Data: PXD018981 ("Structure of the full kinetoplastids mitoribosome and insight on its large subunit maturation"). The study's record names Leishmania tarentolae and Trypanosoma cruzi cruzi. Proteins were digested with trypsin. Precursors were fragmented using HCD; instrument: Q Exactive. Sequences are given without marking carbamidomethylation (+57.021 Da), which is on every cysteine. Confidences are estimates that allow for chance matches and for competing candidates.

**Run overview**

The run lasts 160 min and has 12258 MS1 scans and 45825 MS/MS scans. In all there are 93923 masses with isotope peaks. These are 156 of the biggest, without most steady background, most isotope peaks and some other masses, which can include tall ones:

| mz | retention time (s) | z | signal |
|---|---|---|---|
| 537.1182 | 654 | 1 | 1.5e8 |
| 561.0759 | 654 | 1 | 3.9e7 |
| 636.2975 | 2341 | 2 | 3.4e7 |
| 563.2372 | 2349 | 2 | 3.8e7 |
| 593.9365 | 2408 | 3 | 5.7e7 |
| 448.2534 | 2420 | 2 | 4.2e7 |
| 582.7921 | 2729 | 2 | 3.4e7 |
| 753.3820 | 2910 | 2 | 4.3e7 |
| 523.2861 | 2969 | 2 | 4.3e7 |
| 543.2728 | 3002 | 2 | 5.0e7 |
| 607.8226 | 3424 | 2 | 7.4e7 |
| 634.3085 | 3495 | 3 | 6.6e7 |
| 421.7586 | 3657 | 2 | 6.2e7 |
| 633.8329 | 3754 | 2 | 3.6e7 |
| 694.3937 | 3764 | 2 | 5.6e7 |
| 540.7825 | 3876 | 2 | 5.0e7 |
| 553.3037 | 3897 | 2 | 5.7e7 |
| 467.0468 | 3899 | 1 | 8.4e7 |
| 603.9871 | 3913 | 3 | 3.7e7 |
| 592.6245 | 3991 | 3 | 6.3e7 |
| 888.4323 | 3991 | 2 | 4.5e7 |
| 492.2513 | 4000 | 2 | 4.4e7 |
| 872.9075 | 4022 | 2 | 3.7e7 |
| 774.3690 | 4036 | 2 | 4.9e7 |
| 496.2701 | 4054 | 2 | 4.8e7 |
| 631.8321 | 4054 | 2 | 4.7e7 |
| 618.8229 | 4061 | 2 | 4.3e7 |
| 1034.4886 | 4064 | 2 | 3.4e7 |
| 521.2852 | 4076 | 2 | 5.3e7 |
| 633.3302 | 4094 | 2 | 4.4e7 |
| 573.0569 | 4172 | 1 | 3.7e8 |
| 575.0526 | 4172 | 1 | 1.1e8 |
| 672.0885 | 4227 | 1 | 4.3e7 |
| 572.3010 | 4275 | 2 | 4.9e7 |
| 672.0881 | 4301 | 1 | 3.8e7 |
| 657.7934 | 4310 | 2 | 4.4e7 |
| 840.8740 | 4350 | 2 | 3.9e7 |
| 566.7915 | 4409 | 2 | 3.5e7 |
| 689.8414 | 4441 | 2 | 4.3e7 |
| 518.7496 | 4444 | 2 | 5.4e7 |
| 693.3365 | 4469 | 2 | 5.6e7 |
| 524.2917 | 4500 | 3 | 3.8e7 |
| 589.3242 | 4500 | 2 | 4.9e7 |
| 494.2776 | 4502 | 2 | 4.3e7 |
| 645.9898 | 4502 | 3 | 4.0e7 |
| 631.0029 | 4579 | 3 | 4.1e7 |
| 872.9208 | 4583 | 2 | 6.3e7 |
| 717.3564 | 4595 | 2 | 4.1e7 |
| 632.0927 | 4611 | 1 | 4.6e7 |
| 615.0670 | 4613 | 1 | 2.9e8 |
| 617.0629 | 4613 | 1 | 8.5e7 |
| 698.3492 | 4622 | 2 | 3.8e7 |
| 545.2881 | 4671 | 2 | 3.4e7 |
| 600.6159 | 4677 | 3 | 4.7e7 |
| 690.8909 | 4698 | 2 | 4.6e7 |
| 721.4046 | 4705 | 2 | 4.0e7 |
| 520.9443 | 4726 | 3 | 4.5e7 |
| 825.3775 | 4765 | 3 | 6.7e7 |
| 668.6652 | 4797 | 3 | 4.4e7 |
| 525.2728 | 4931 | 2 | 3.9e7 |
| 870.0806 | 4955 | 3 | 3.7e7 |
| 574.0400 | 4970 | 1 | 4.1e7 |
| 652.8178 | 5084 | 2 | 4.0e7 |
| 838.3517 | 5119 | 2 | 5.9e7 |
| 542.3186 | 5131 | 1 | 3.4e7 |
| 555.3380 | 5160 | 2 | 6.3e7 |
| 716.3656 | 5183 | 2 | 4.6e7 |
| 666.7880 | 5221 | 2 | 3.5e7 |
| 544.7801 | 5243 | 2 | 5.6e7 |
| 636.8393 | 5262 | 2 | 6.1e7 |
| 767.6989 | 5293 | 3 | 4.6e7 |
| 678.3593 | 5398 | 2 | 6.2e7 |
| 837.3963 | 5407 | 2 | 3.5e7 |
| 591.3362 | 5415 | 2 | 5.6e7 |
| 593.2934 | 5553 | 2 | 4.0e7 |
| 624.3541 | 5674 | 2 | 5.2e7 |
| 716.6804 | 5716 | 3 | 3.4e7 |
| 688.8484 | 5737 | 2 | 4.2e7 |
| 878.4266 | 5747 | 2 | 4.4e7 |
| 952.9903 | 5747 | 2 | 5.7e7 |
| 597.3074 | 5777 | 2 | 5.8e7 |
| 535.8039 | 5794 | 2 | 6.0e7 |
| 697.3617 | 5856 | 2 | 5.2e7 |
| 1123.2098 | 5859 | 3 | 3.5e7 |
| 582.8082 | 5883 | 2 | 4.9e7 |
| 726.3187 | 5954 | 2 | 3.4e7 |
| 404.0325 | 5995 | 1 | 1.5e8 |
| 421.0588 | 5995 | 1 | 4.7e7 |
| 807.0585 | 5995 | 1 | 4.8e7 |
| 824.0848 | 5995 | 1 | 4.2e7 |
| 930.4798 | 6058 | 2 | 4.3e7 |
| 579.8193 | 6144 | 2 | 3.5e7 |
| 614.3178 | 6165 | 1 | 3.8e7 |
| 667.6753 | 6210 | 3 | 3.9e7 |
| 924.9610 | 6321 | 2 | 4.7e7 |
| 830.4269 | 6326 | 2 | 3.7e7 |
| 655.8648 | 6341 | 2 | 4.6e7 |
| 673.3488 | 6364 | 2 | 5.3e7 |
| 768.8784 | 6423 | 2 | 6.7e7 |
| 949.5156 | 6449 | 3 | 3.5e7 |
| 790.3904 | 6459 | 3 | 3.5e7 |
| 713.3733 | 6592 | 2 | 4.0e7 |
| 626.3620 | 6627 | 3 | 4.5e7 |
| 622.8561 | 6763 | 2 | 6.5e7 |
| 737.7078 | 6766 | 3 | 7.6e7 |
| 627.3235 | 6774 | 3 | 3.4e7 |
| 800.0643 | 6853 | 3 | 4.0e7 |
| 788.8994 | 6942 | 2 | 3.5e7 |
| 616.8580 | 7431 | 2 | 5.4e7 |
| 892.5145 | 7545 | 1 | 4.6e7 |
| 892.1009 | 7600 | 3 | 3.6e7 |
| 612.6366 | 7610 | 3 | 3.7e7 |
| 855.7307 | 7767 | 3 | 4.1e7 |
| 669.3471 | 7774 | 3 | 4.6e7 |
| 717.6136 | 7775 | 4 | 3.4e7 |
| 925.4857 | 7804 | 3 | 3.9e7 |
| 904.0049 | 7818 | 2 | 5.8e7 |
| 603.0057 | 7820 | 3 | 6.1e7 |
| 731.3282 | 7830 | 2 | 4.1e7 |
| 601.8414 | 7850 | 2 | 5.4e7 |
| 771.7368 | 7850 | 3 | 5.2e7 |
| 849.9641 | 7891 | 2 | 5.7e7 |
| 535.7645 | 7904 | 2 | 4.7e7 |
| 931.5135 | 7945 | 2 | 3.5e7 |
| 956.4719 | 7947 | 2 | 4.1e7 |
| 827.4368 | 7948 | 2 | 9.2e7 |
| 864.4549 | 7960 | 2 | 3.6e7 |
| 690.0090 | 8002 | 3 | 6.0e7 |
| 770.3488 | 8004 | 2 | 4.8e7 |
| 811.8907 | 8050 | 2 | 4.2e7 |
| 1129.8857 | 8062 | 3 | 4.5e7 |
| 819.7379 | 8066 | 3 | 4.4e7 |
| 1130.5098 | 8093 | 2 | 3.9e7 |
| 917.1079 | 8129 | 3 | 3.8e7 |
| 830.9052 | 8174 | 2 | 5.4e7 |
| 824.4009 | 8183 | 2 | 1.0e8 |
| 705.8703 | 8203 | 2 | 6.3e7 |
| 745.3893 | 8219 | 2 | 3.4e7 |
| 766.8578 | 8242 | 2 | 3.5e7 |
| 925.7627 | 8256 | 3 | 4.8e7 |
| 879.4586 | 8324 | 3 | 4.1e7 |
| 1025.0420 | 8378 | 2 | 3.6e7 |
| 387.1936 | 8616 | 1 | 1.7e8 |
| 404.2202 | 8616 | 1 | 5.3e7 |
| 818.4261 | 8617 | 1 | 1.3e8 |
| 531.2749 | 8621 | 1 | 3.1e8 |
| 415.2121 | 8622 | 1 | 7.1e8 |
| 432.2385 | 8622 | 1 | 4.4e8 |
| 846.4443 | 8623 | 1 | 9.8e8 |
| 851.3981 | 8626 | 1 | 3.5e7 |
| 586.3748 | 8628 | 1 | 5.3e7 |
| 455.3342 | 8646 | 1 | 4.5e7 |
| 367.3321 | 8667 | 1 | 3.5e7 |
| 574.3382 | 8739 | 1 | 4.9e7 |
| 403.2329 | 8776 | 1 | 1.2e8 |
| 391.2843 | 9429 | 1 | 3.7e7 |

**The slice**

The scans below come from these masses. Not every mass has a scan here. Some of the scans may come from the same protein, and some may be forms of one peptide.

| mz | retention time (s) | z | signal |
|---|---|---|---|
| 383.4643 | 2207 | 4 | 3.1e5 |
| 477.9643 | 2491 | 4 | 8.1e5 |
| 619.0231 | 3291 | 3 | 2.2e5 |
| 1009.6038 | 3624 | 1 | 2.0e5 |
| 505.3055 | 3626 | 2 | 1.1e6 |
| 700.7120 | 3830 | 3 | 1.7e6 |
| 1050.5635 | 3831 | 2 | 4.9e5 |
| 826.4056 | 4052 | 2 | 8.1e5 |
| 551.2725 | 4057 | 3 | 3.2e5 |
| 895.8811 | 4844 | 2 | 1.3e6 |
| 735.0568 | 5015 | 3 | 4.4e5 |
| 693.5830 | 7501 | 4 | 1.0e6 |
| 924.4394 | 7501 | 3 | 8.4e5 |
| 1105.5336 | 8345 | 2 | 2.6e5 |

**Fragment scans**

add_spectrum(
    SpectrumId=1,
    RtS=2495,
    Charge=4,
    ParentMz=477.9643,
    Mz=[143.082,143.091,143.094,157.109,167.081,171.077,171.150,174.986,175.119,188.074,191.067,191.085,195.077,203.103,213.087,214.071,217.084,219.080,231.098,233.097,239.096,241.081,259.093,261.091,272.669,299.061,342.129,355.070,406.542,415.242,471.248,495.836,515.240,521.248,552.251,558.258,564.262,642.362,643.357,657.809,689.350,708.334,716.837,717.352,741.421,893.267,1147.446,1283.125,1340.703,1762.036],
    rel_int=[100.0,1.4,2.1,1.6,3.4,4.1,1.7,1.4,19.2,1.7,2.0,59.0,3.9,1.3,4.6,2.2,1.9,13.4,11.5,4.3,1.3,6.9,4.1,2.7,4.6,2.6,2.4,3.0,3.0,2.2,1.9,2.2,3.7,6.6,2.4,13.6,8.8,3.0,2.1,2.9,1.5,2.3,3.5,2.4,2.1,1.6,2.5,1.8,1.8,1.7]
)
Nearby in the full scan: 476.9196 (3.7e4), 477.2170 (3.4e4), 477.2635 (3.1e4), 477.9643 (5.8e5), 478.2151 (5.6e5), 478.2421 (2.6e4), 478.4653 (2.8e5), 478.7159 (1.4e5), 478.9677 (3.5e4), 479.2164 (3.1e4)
Fragment assignments: none made
Suggested sequence: unidentified

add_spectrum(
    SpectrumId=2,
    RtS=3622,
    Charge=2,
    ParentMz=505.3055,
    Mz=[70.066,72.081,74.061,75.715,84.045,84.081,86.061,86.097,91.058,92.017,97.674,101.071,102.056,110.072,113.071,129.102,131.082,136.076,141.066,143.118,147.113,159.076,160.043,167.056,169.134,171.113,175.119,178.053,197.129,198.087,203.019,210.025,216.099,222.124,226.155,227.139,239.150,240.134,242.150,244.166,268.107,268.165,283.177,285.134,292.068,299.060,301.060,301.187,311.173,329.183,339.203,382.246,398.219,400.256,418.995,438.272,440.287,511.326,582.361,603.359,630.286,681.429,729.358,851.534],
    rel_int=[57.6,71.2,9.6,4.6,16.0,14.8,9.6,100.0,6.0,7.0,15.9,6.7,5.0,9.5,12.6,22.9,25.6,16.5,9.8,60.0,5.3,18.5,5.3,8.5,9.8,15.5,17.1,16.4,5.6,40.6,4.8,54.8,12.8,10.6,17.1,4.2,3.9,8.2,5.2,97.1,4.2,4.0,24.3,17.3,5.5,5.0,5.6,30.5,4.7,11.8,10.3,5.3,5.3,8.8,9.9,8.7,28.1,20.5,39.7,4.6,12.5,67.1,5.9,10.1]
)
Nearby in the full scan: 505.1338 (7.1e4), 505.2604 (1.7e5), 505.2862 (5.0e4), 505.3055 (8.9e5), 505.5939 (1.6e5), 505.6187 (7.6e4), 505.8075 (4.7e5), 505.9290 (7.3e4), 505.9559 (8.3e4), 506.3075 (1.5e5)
Fragment assignments:
* 147.11 = y1 +K
* 244.17 = y2 +P
* 440.29 = y4 +PV
* 511.33 = y5 +A
* 582.36 = y6 +A
* 681.43 = y7 +V
* 851.53 = y9 +GI
* 159.08 = b2 +GT
* 216.10 = b3 +G
* 329.18 = b4 +I
* 129.10 = y1-H2O
* 226.16 = y2-H2O
* 227.14 = y2-NH3
* 141.07 = b2-H2O
* 198.09 = b3-H2O
* 311.17 = b4-H2O
* 131.08 = a2
* 301.19 = a4
* 143.12 = int GI-CO
* 169.13 = int PV-CO
* 171.11 = int GI
* 197.13 = int PV
* 240.13 = int AAP
* 242.15 = int VAA
* 268.17 = int APV
* 339.20 = int VAAP
* 70.07 = imm. P
* 72.08 = imm. V
* 74.06 = imm. T
* 84.08 = imm. K-NH3
* 86.10 = imm. L/I
Suggested sequence: GTGIVAAPVPK 0.99
Source protein: Small ribosomal subunit protein uS5 (LtaPh_1900300, A0A640KFD5)

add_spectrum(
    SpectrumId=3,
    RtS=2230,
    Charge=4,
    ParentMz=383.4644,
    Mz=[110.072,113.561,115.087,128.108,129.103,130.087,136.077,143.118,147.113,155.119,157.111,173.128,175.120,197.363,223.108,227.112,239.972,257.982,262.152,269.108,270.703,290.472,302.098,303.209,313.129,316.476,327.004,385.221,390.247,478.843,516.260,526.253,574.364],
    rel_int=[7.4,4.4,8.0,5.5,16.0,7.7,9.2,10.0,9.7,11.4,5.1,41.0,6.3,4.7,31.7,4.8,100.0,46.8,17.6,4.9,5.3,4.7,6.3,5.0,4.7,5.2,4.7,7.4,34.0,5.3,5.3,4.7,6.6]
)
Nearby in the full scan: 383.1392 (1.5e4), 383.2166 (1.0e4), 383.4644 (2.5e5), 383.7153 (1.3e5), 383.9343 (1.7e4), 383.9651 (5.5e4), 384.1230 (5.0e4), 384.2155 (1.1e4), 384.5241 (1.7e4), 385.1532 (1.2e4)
Fragment assignments: none made
Suggested sequence: no confident match

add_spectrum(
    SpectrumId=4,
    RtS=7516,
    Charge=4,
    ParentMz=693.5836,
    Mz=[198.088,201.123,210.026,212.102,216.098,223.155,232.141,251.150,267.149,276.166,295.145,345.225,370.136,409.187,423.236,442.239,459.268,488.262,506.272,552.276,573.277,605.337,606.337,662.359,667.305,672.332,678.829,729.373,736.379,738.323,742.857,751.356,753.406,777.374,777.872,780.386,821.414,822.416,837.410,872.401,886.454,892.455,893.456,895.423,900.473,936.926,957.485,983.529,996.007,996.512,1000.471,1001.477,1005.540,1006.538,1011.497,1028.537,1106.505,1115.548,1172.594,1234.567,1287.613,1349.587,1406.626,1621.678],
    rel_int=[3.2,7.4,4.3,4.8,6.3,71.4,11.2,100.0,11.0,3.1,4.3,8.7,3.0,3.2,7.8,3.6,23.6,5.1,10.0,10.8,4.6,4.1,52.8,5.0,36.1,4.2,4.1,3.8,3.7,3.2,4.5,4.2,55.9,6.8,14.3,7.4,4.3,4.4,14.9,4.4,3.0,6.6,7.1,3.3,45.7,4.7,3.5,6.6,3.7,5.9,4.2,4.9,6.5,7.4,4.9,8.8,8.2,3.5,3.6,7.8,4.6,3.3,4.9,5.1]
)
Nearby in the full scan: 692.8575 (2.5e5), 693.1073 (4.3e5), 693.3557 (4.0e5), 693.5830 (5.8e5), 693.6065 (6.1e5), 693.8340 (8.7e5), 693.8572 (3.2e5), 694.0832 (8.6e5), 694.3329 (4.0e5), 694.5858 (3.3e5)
Fragment assignments:
* 232.14 = y2 +GR
* 345.23 = y3 +L
* 459.27 = y4 +N
* 606.34 = y5 +F
* 753.41 = y6 +F
* 900.47 = y7 +F
* 1028.54 = y8 +Q
* 1172.59 = y10 +GS
* 251.15 = b2 +HL
* 506.27 = b5 +PGT
* 605.34 = b6 +V
* 662.36 = b7 +G
* 573.28 = b12(2+)
* 678.83 = b14(2+) +PN
* 742.86 = b15(2+) +Q
* 442.24 = y4-NH3
* 736.38 = y6-NH3
* 1011.50 = y8-NH3
* 488.26 = b5-H2O
* 1000.47 = b20-H2O(2+)
* 223.16 = a2
* 198.09 = int SQ-H2O
* 201.12 = int TV
* 212.10 = int PN
* 216.10 = int SQ
* 267.15 = int FF-CO
* 295.15 = int FF
* 409.19 = int FFN
Suggested sequence: HLPGTVGMAHSGPNQNGSQFFFNLGR isolated at M+1 0.90
Source protein: Peptidyl-prolyl cis-trans isomerase (LtaPh_2214200, A0A640KGD5)

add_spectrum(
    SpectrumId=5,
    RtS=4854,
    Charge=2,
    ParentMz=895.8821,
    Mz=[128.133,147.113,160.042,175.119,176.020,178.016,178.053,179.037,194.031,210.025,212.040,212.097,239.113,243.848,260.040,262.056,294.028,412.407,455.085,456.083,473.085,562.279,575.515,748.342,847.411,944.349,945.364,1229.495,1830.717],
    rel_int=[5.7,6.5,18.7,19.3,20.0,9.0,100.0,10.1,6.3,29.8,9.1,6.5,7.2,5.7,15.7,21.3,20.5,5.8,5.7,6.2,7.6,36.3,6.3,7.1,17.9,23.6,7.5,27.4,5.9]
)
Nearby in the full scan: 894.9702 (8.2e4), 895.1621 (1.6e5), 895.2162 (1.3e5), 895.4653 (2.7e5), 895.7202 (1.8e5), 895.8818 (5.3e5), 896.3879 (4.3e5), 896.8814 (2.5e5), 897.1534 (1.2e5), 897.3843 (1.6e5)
Fragment assignments: none made
Suggested sequence: not identified

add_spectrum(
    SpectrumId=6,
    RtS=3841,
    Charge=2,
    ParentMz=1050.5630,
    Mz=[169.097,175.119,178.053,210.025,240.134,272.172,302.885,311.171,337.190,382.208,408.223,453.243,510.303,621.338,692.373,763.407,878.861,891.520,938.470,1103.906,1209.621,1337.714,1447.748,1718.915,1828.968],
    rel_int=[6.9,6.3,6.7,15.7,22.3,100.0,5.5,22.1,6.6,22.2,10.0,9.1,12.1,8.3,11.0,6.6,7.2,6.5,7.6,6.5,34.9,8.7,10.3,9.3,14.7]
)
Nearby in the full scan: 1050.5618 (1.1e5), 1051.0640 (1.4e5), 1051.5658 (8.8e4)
Fragment assignments:
* 175.12 = y1 +R
* 272.17 = y2 +P
* 1209.62 = y12
* 1337.71 = y13 +K
* 1718.92 = y18
* 240.13 = b3 +AAP
* 311.17 = b4 +A
* 382.21 = b5 +A
* 621.34 = b8 +PAA
* 692.37 = b9 +A
* 763.41 = b10 +A
* 1828.97 = b21
* 169.10 = int AP
* 408.22 = int PPVN
* 510.30 = int PAAAAK
Suggested sequence: AAPAAPAAAAKPPVNTVAGSDPR 0.90
Source protein: Dihydrolipoamide acetyltransferase component of pyruvate dehydrogenase complex (LtaPh_2825000, A0A640KLE9)

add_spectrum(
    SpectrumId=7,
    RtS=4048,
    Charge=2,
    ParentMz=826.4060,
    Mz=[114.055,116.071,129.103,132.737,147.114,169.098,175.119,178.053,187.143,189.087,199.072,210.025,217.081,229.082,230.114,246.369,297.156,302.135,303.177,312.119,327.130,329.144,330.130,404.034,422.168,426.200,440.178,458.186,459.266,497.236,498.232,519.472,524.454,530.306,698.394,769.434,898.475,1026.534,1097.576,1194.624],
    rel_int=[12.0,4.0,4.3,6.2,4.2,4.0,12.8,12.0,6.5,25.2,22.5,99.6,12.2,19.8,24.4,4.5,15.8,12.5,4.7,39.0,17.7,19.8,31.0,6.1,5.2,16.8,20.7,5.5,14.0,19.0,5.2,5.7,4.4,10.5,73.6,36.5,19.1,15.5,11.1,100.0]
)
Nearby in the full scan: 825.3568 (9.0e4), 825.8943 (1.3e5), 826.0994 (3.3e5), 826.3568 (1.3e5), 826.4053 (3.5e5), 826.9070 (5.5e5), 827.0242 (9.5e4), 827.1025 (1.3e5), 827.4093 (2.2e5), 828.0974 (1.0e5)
Fragment assignments:
* 175.12 = y1 +R
* 303.18 = y2 +Q
* 459.27 = y4 +GV
* 530.31 = y5 +A
* 698.39 = y7 +PA
* 769.43 = y8 +A
* 898.48 = y9 +E
* 1026.53 = y10 +Q
* 1097.58 = y11 +A
* 1194.62 = y12 +P
* 114.06 = b1 +[Acetyl]-A
* 229.08 = b2 +D
* 330.13 = b3 +T
* 458.19 = b4 +Q
* 312.12 = b3-H2O
* 440.18 = b4-H2O
* 302.14 = a3
* 169.10 = int PA
* 189.09 = int DT-CO
* 199.07 = int DT-H2O
* 217.08 = int DT
* 230.11 = int TQ
* 297.16 = int QPA
* 329.14 = int AQE
* 426.20 = int PAQE
* 497.24 = int PAQEA
Suggested sequence: [Acetyl]-ADTQPAQEAPAAGVQR 0.99
Source protein: Small ribosomal subunit protein uS5 (LtaPh_1900300, A0A640KFD5)

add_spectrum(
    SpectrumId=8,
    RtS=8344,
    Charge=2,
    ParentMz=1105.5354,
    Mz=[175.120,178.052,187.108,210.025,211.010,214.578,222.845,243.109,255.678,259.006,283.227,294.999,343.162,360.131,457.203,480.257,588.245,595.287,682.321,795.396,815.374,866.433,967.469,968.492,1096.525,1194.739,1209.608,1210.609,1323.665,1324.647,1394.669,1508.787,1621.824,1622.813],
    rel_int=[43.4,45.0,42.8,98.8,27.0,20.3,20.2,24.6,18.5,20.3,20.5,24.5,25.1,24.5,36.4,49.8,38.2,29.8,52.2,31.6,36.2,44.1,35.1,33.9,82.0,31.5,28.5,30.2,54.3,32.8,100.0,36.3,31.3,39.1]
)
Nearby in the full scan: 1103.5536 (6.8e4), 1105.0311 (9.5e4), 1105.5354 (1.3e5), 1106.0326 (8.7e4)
Fragment assignments:
* 175.12 = y1 +R
* 480.26 = y4 +YAA
* 595.29 = y5 +D
* 682.32 = y6 +S
* 795.40 = y7 +I
* 866.43 = y8 +A
* 967.47 = y9 +T
* 1096.53 = y10 +E
* 1209.61 = y11 +I
* 1323.67 = y12 +N
* 1394.67 = y13 +A
* 1621.82 = y15 +NL
* 343.16 = b3 +DVQ
* 457.20 = b4 +N
* 588.25 = b5 +M
* 815.37 = b7 +NL
* 187.11 = a2
* 243.11 = int QN
* 1210.61 = y11+i
Suggested sequence: DVQNMNLANIETAISDYAAR isolated at M+1 0.99
Source protein: Dihydrolipoamide acetyltransferase component of pyruvate dehydrogenase complex (LtaPh_2825000, A0A640KLE9)

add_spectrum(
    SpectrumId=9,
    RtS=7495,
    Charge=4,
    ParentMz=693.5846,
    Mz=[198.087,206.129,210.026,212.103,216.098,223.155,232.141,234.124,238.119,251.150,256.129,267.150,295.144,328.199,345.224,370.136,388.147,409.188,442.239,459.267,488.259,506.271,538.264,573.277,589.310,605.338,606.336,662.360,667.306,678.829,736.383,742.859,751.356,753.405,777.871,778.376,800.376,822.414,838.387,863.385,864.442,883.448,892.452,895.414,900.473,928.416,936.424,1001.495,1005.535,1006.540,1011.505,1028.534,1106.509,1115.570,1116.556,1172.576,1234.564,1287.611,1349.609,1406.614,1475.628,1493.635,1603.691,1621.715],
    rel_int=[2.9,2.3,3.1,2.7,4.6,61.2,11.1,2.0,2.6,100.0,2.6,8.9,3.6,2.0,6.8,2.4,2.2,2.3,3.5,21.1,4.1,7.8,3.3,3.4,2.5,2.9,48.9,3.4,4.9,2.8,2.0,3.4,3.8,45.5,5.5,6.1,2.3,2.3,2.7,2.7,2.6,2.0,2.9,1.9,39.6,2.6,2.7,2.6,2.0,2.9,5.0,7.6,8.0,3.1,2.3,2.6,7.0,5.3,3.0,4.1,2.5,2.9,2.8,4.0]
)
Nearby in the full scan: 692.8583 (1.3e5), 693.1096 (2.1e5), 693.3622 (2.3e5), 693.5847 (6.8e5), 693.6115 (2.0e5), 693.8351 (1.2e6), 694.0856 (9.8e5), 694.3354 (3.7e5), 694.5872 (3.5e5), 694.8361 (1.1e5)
Fragment assignments:
* 232.14 = y2 +GR
* 345.22 = y3 +L
* 459.27 = y4 +N
* 606.34 = y5 +F
* 753.41 = y6 +F
* 900.47 = y7 +F
* 1028.53 = y8 +Q
* 1115.57 = y9 +S
* 1172.58 = y10 +G
* 251.15 = b2 +HL
* 506.27 = b5 +PGT
* 605.34 = b6 +V
* 662.36 = b7 +G
* 864.44 = b9 +MA
* 1001.50 = b10 +H
* 573.28 = b12(2+) +SG
* 678.83 = b14(2+) +PN
* 742.86 = b15(2+) +Q
* 328.20 = y3-NH3
* 442.24 = y4-NH3
* 589.31 = y5-NH3
* 736.38 = y6-NH3
* 883.45 = y7-NH3
* 1011.51 = y8-NH3
* 488.26 = b5-H2O
* 863.39 = b18-NH3(2+)
* 223.16 = a2
* 198.09 = int SQ-H2O
* 212.10 = int PN
* 216.10 = int SQ
* 238.12 = int PGT-H2O
* 256.13 = int PGT
* 267.15 = int FF-CO
* 295.14 = int FF
* 409.19 = int FFN
Suggested sequence: HLPGTVGMAHSGPNQNGSQFFFNLGR isolated at M+1 0.90
Source protein: Peptidyl-prolyl cis-trans isomerase (LtaPh_2214200, A0A640KGD5)

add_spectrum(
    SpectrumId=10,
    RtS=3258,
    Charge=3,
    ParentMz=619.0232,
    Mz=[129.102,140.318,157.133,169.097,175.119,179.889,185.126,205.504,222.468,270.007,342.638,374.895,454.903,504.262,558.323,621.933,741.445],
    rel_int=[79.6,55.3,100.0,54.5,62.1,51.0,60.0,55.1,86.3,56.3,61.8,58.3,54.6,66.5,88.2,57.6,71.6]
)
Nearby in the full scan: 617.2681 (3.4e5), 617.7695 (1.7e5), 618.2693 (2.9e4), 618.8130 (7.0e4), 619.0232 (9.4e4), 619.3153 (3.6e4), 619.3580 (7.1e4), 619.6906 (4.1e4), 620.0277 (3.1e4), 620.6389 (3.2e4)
Fragment assignments: none made
Suggested sequence: none found

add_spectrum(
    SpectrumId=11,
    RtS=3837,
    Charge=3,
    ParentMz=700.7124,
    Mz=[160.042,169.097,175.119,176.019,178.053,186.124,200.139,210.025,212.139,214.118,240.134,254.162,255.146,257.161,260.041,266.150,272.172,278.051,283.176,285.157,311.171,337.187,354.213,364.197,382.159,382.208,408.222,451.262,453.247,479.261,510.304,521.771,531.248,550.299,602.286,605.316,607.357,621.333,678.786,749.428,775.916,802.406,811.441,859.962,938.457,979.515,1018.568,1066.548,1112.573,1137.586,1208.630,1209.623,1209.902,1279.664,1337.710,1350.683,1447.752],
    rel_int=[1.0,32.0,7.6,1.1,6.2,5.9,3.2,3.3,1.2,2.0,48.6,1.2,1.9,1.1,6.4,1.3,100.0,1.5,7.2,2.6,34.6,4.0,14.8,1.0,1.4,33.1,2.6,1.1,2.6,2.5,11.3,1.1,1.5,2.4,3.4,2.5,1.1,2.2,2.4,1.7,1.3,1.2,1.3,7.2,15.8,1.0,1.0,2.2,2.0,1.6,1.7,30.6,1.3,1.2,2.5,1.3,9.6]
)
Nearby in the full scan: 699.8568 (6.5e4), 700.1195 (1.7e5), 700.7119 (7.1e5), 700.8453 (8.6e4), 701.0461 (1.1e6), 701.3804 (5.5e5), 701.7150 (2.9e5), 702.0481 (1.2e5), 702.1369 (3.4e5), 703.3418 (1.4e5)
Same neutral mass as scan 6, at another charge and at about the same time. Shared peaks include scan 6's b3, b4, b5, b8, y1, y2, y12 and y13.
Fragment assignments:
* 175.12 = y1 +R
* 272.17 = y2 +P
* 531.25 = y5 +GSD
* 602.29 = y6 +A
* 802.41 = y8 +TV
* 1112.57 = y11 +PVN
* 1209.62 = y12 +P
* 605.32 = y12(2+)
* 1337.71 = y13 +K
* 775.92 = y16(2+) +AAA
* 811.44 = y17(2+) +A
* 859.96 = y18(2+) +P
* 979.52 = y21(2+) +PAA
* 240.13 = b3 +AAP
* 311.17 = b4 +A
* 382.21 = b5 +A
* 479.26 = b6 +P
* 550.30 = b7 +A
* 621.33 = b8 +A
* 254.16 = y2-H2O
* 255.15 = y2-NH3
* 364.20 = b5-H2O
* 212.14 = a3
* 283.18 = a4
* 354.21 = a5
* 451.26 = a6
* 169.10 = int AP
* 186.12 = int VN-CO
* 200.14 = int AK
* 214.12 = int VN
* 285.16 = int AAAA
* 337.19 = int PAAP
* 408.22 = int PPVN
* 510.30 = int PAAAAK
Suggested sequence: AAPAAPAAAAKPPVNTVAGSDPR 0.99
Source protein: Dihydrolipoamide acetyltransferase component of pyruvate dehydrogenase complex (LtaPh_2825000, A0A640KLE9)

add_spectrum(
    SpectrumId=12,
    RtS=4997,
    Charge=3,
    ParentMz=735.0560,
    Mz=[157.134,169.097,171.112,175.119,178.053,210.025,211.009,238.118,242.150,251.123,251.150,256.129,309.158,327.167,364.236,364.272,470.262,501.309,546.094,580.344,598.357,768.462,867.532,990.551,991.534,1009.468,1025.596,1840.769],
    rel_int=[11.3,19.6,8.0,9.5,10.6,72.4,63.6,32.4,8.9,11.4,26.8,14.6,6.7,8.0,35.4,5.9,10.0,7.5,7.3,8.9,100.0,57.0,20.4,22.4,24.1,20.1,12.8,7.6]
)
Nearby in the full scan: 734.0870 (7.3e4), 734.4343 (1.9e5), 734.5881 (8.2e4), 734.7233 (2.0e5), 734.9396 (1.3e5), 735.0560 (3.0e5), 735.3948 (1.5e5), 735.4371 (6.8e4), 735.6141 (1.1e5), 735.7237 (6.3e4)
Fragment assignments: none made
Suggested sequence: no reliable match

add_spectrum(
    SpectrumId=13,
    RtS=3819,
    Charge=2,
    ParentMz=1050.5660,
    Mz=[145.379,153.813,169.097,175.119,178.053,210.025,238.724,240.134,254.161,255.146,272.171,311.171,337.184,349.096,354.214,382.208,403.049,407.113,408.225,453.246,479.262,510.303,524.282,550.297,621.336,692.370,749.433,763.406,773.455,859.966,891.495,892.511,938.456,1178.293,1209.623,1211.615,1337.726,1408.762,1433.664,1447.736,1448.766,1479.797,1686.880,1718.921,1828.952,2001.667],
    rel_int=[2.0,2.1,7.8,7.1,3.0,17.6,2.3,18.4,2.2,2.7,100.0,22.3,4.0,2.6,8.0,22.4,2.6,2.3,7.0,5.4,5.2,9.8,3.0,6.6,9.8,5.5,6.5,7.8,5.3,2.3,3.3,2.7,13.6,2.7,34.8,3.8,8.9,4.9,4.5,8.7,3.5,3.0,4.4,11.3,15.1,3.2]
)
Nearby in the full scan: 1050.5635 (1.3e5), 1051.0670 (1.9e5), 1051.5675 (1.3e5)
Same neutral mass as scan 11, at another charge and at about the same time. Recurring here: scan 11's b6, b7, b8, y1, y2, y12, y13 and y18(2+).
Fragment assignments:
* 175.12 = y1 +R
* 272.17 = y2 +P
* 1209.62 = y12
* 1337.73 = y13 +K
* 1408.76 = y14 +A
* 1479.80 = y15 +A
* 1718.92 = y18 +PAA
* 859.97 = y18(2+)
* 240.13 = b3 +AAP
* 311.17 = b4 +A
* 382.21 = b5 +A
* 479.26 = b6 +P
* 550.30 = b7 +A
* 621.34 = b8 +A
* 692.37 = b9 +A
* 763.41 = b10 +A
* 891.50 = b11 +K
* 1828.95 = b21
* 254.16 = y2-H2O
* 255.15 = y2-NH3
* 354.21 = a5
* 169.10 = int AP
* 337.18 = int PAAP
* 408.23 = int PPVN
* 510.30 = int PAAAAK
Suggested sequence: AAPAAPAAAAKPPVNTVAGSDPR 0.98
Source protein: Dihydrolipoamide acetyltransferase component of pyruvate dehydrogenase complex (LtaPh_2825000, A0A640KLE9)

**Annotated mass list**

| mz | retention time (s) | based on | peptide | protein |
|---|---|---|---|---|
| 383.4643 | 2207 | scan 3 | unknown | - |
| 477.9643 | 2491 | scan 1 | unknown | - |
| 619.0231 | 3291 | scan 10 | unknown | - |
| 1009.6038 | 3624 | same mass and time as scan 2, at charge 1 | GTGIVAAPVPK | Small ribosomal subunit protein uS5 (A0A640KFD5) |
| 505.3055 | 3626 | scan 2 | GTGIVAAPVPK | Small ribosomal subunit protein uS5 (A0A640KFD5) |
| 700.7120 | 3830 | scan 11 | AAPAAPAAAAKPPVNTVAGSDPR | Dihydrolipoamide acetyltransferase component of pyruvate dehydrogenase complex (A0A640KLE9) |
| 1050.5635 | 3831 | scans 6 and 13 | AAPAAPAAAAKPPVNTVAGSDPR | Dihydrolipoamide acetyltransferase component of pyruvate dehydrogenase complex (A0A640KLE9) |
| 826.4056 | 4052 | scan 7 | [Acetyl]-ADTQPAQEAPAAGVQR | Small ribosomal subunit protein uS5 (A0A640KFD5) |
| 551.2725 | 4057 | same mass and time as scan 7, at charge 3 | [Acetyl]-ADTQPAQEAPAAGVQR | Small ribosomal subunit protein uS5 (A0A640KFD5) |
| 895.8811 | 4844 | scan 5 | unknown | - |
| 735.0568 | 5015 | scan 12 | unknown | - |
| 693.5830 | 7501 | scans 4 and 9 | HLPGTVGMAHSGPNQNGSQFFFNLGR isolated at M+1 | Peptidyl-prolyl cis-trans isomerase (A0A640KGD5) |
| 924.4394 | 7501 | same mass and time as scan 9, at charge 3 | HLPGTVGMAHSGPNQNGSQFFFNLGR isolated at M+1 | Peptidyl-prolyl cis-trans isomerase (A0A640KGD5) |
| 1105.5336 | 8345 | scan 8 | DVQNMNLANIETAISDYAAR isolated at M+1 | Dihydrolipoamide acetyltransferase component of pyruvate dehydrogenase complex (A0A640KLE9) |

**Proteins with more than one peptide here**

- Scans 2 and 7: 2 peptides of Small ribosomal subunit protein uS5 (LtaPh_1900300, A0A640KFD5). These scans cover residues 2-17 and 187-197 of its 260 residues.
- Scans 6, 8, 11 and 13: 2 peptides of Dihydrolipoamide acetyltransferase component of pyruvate dehydrogenase complex (LtaPh_2825000, A0A640KLE9). These scans cover residues 136-158 and 269-288 of its 389 residues.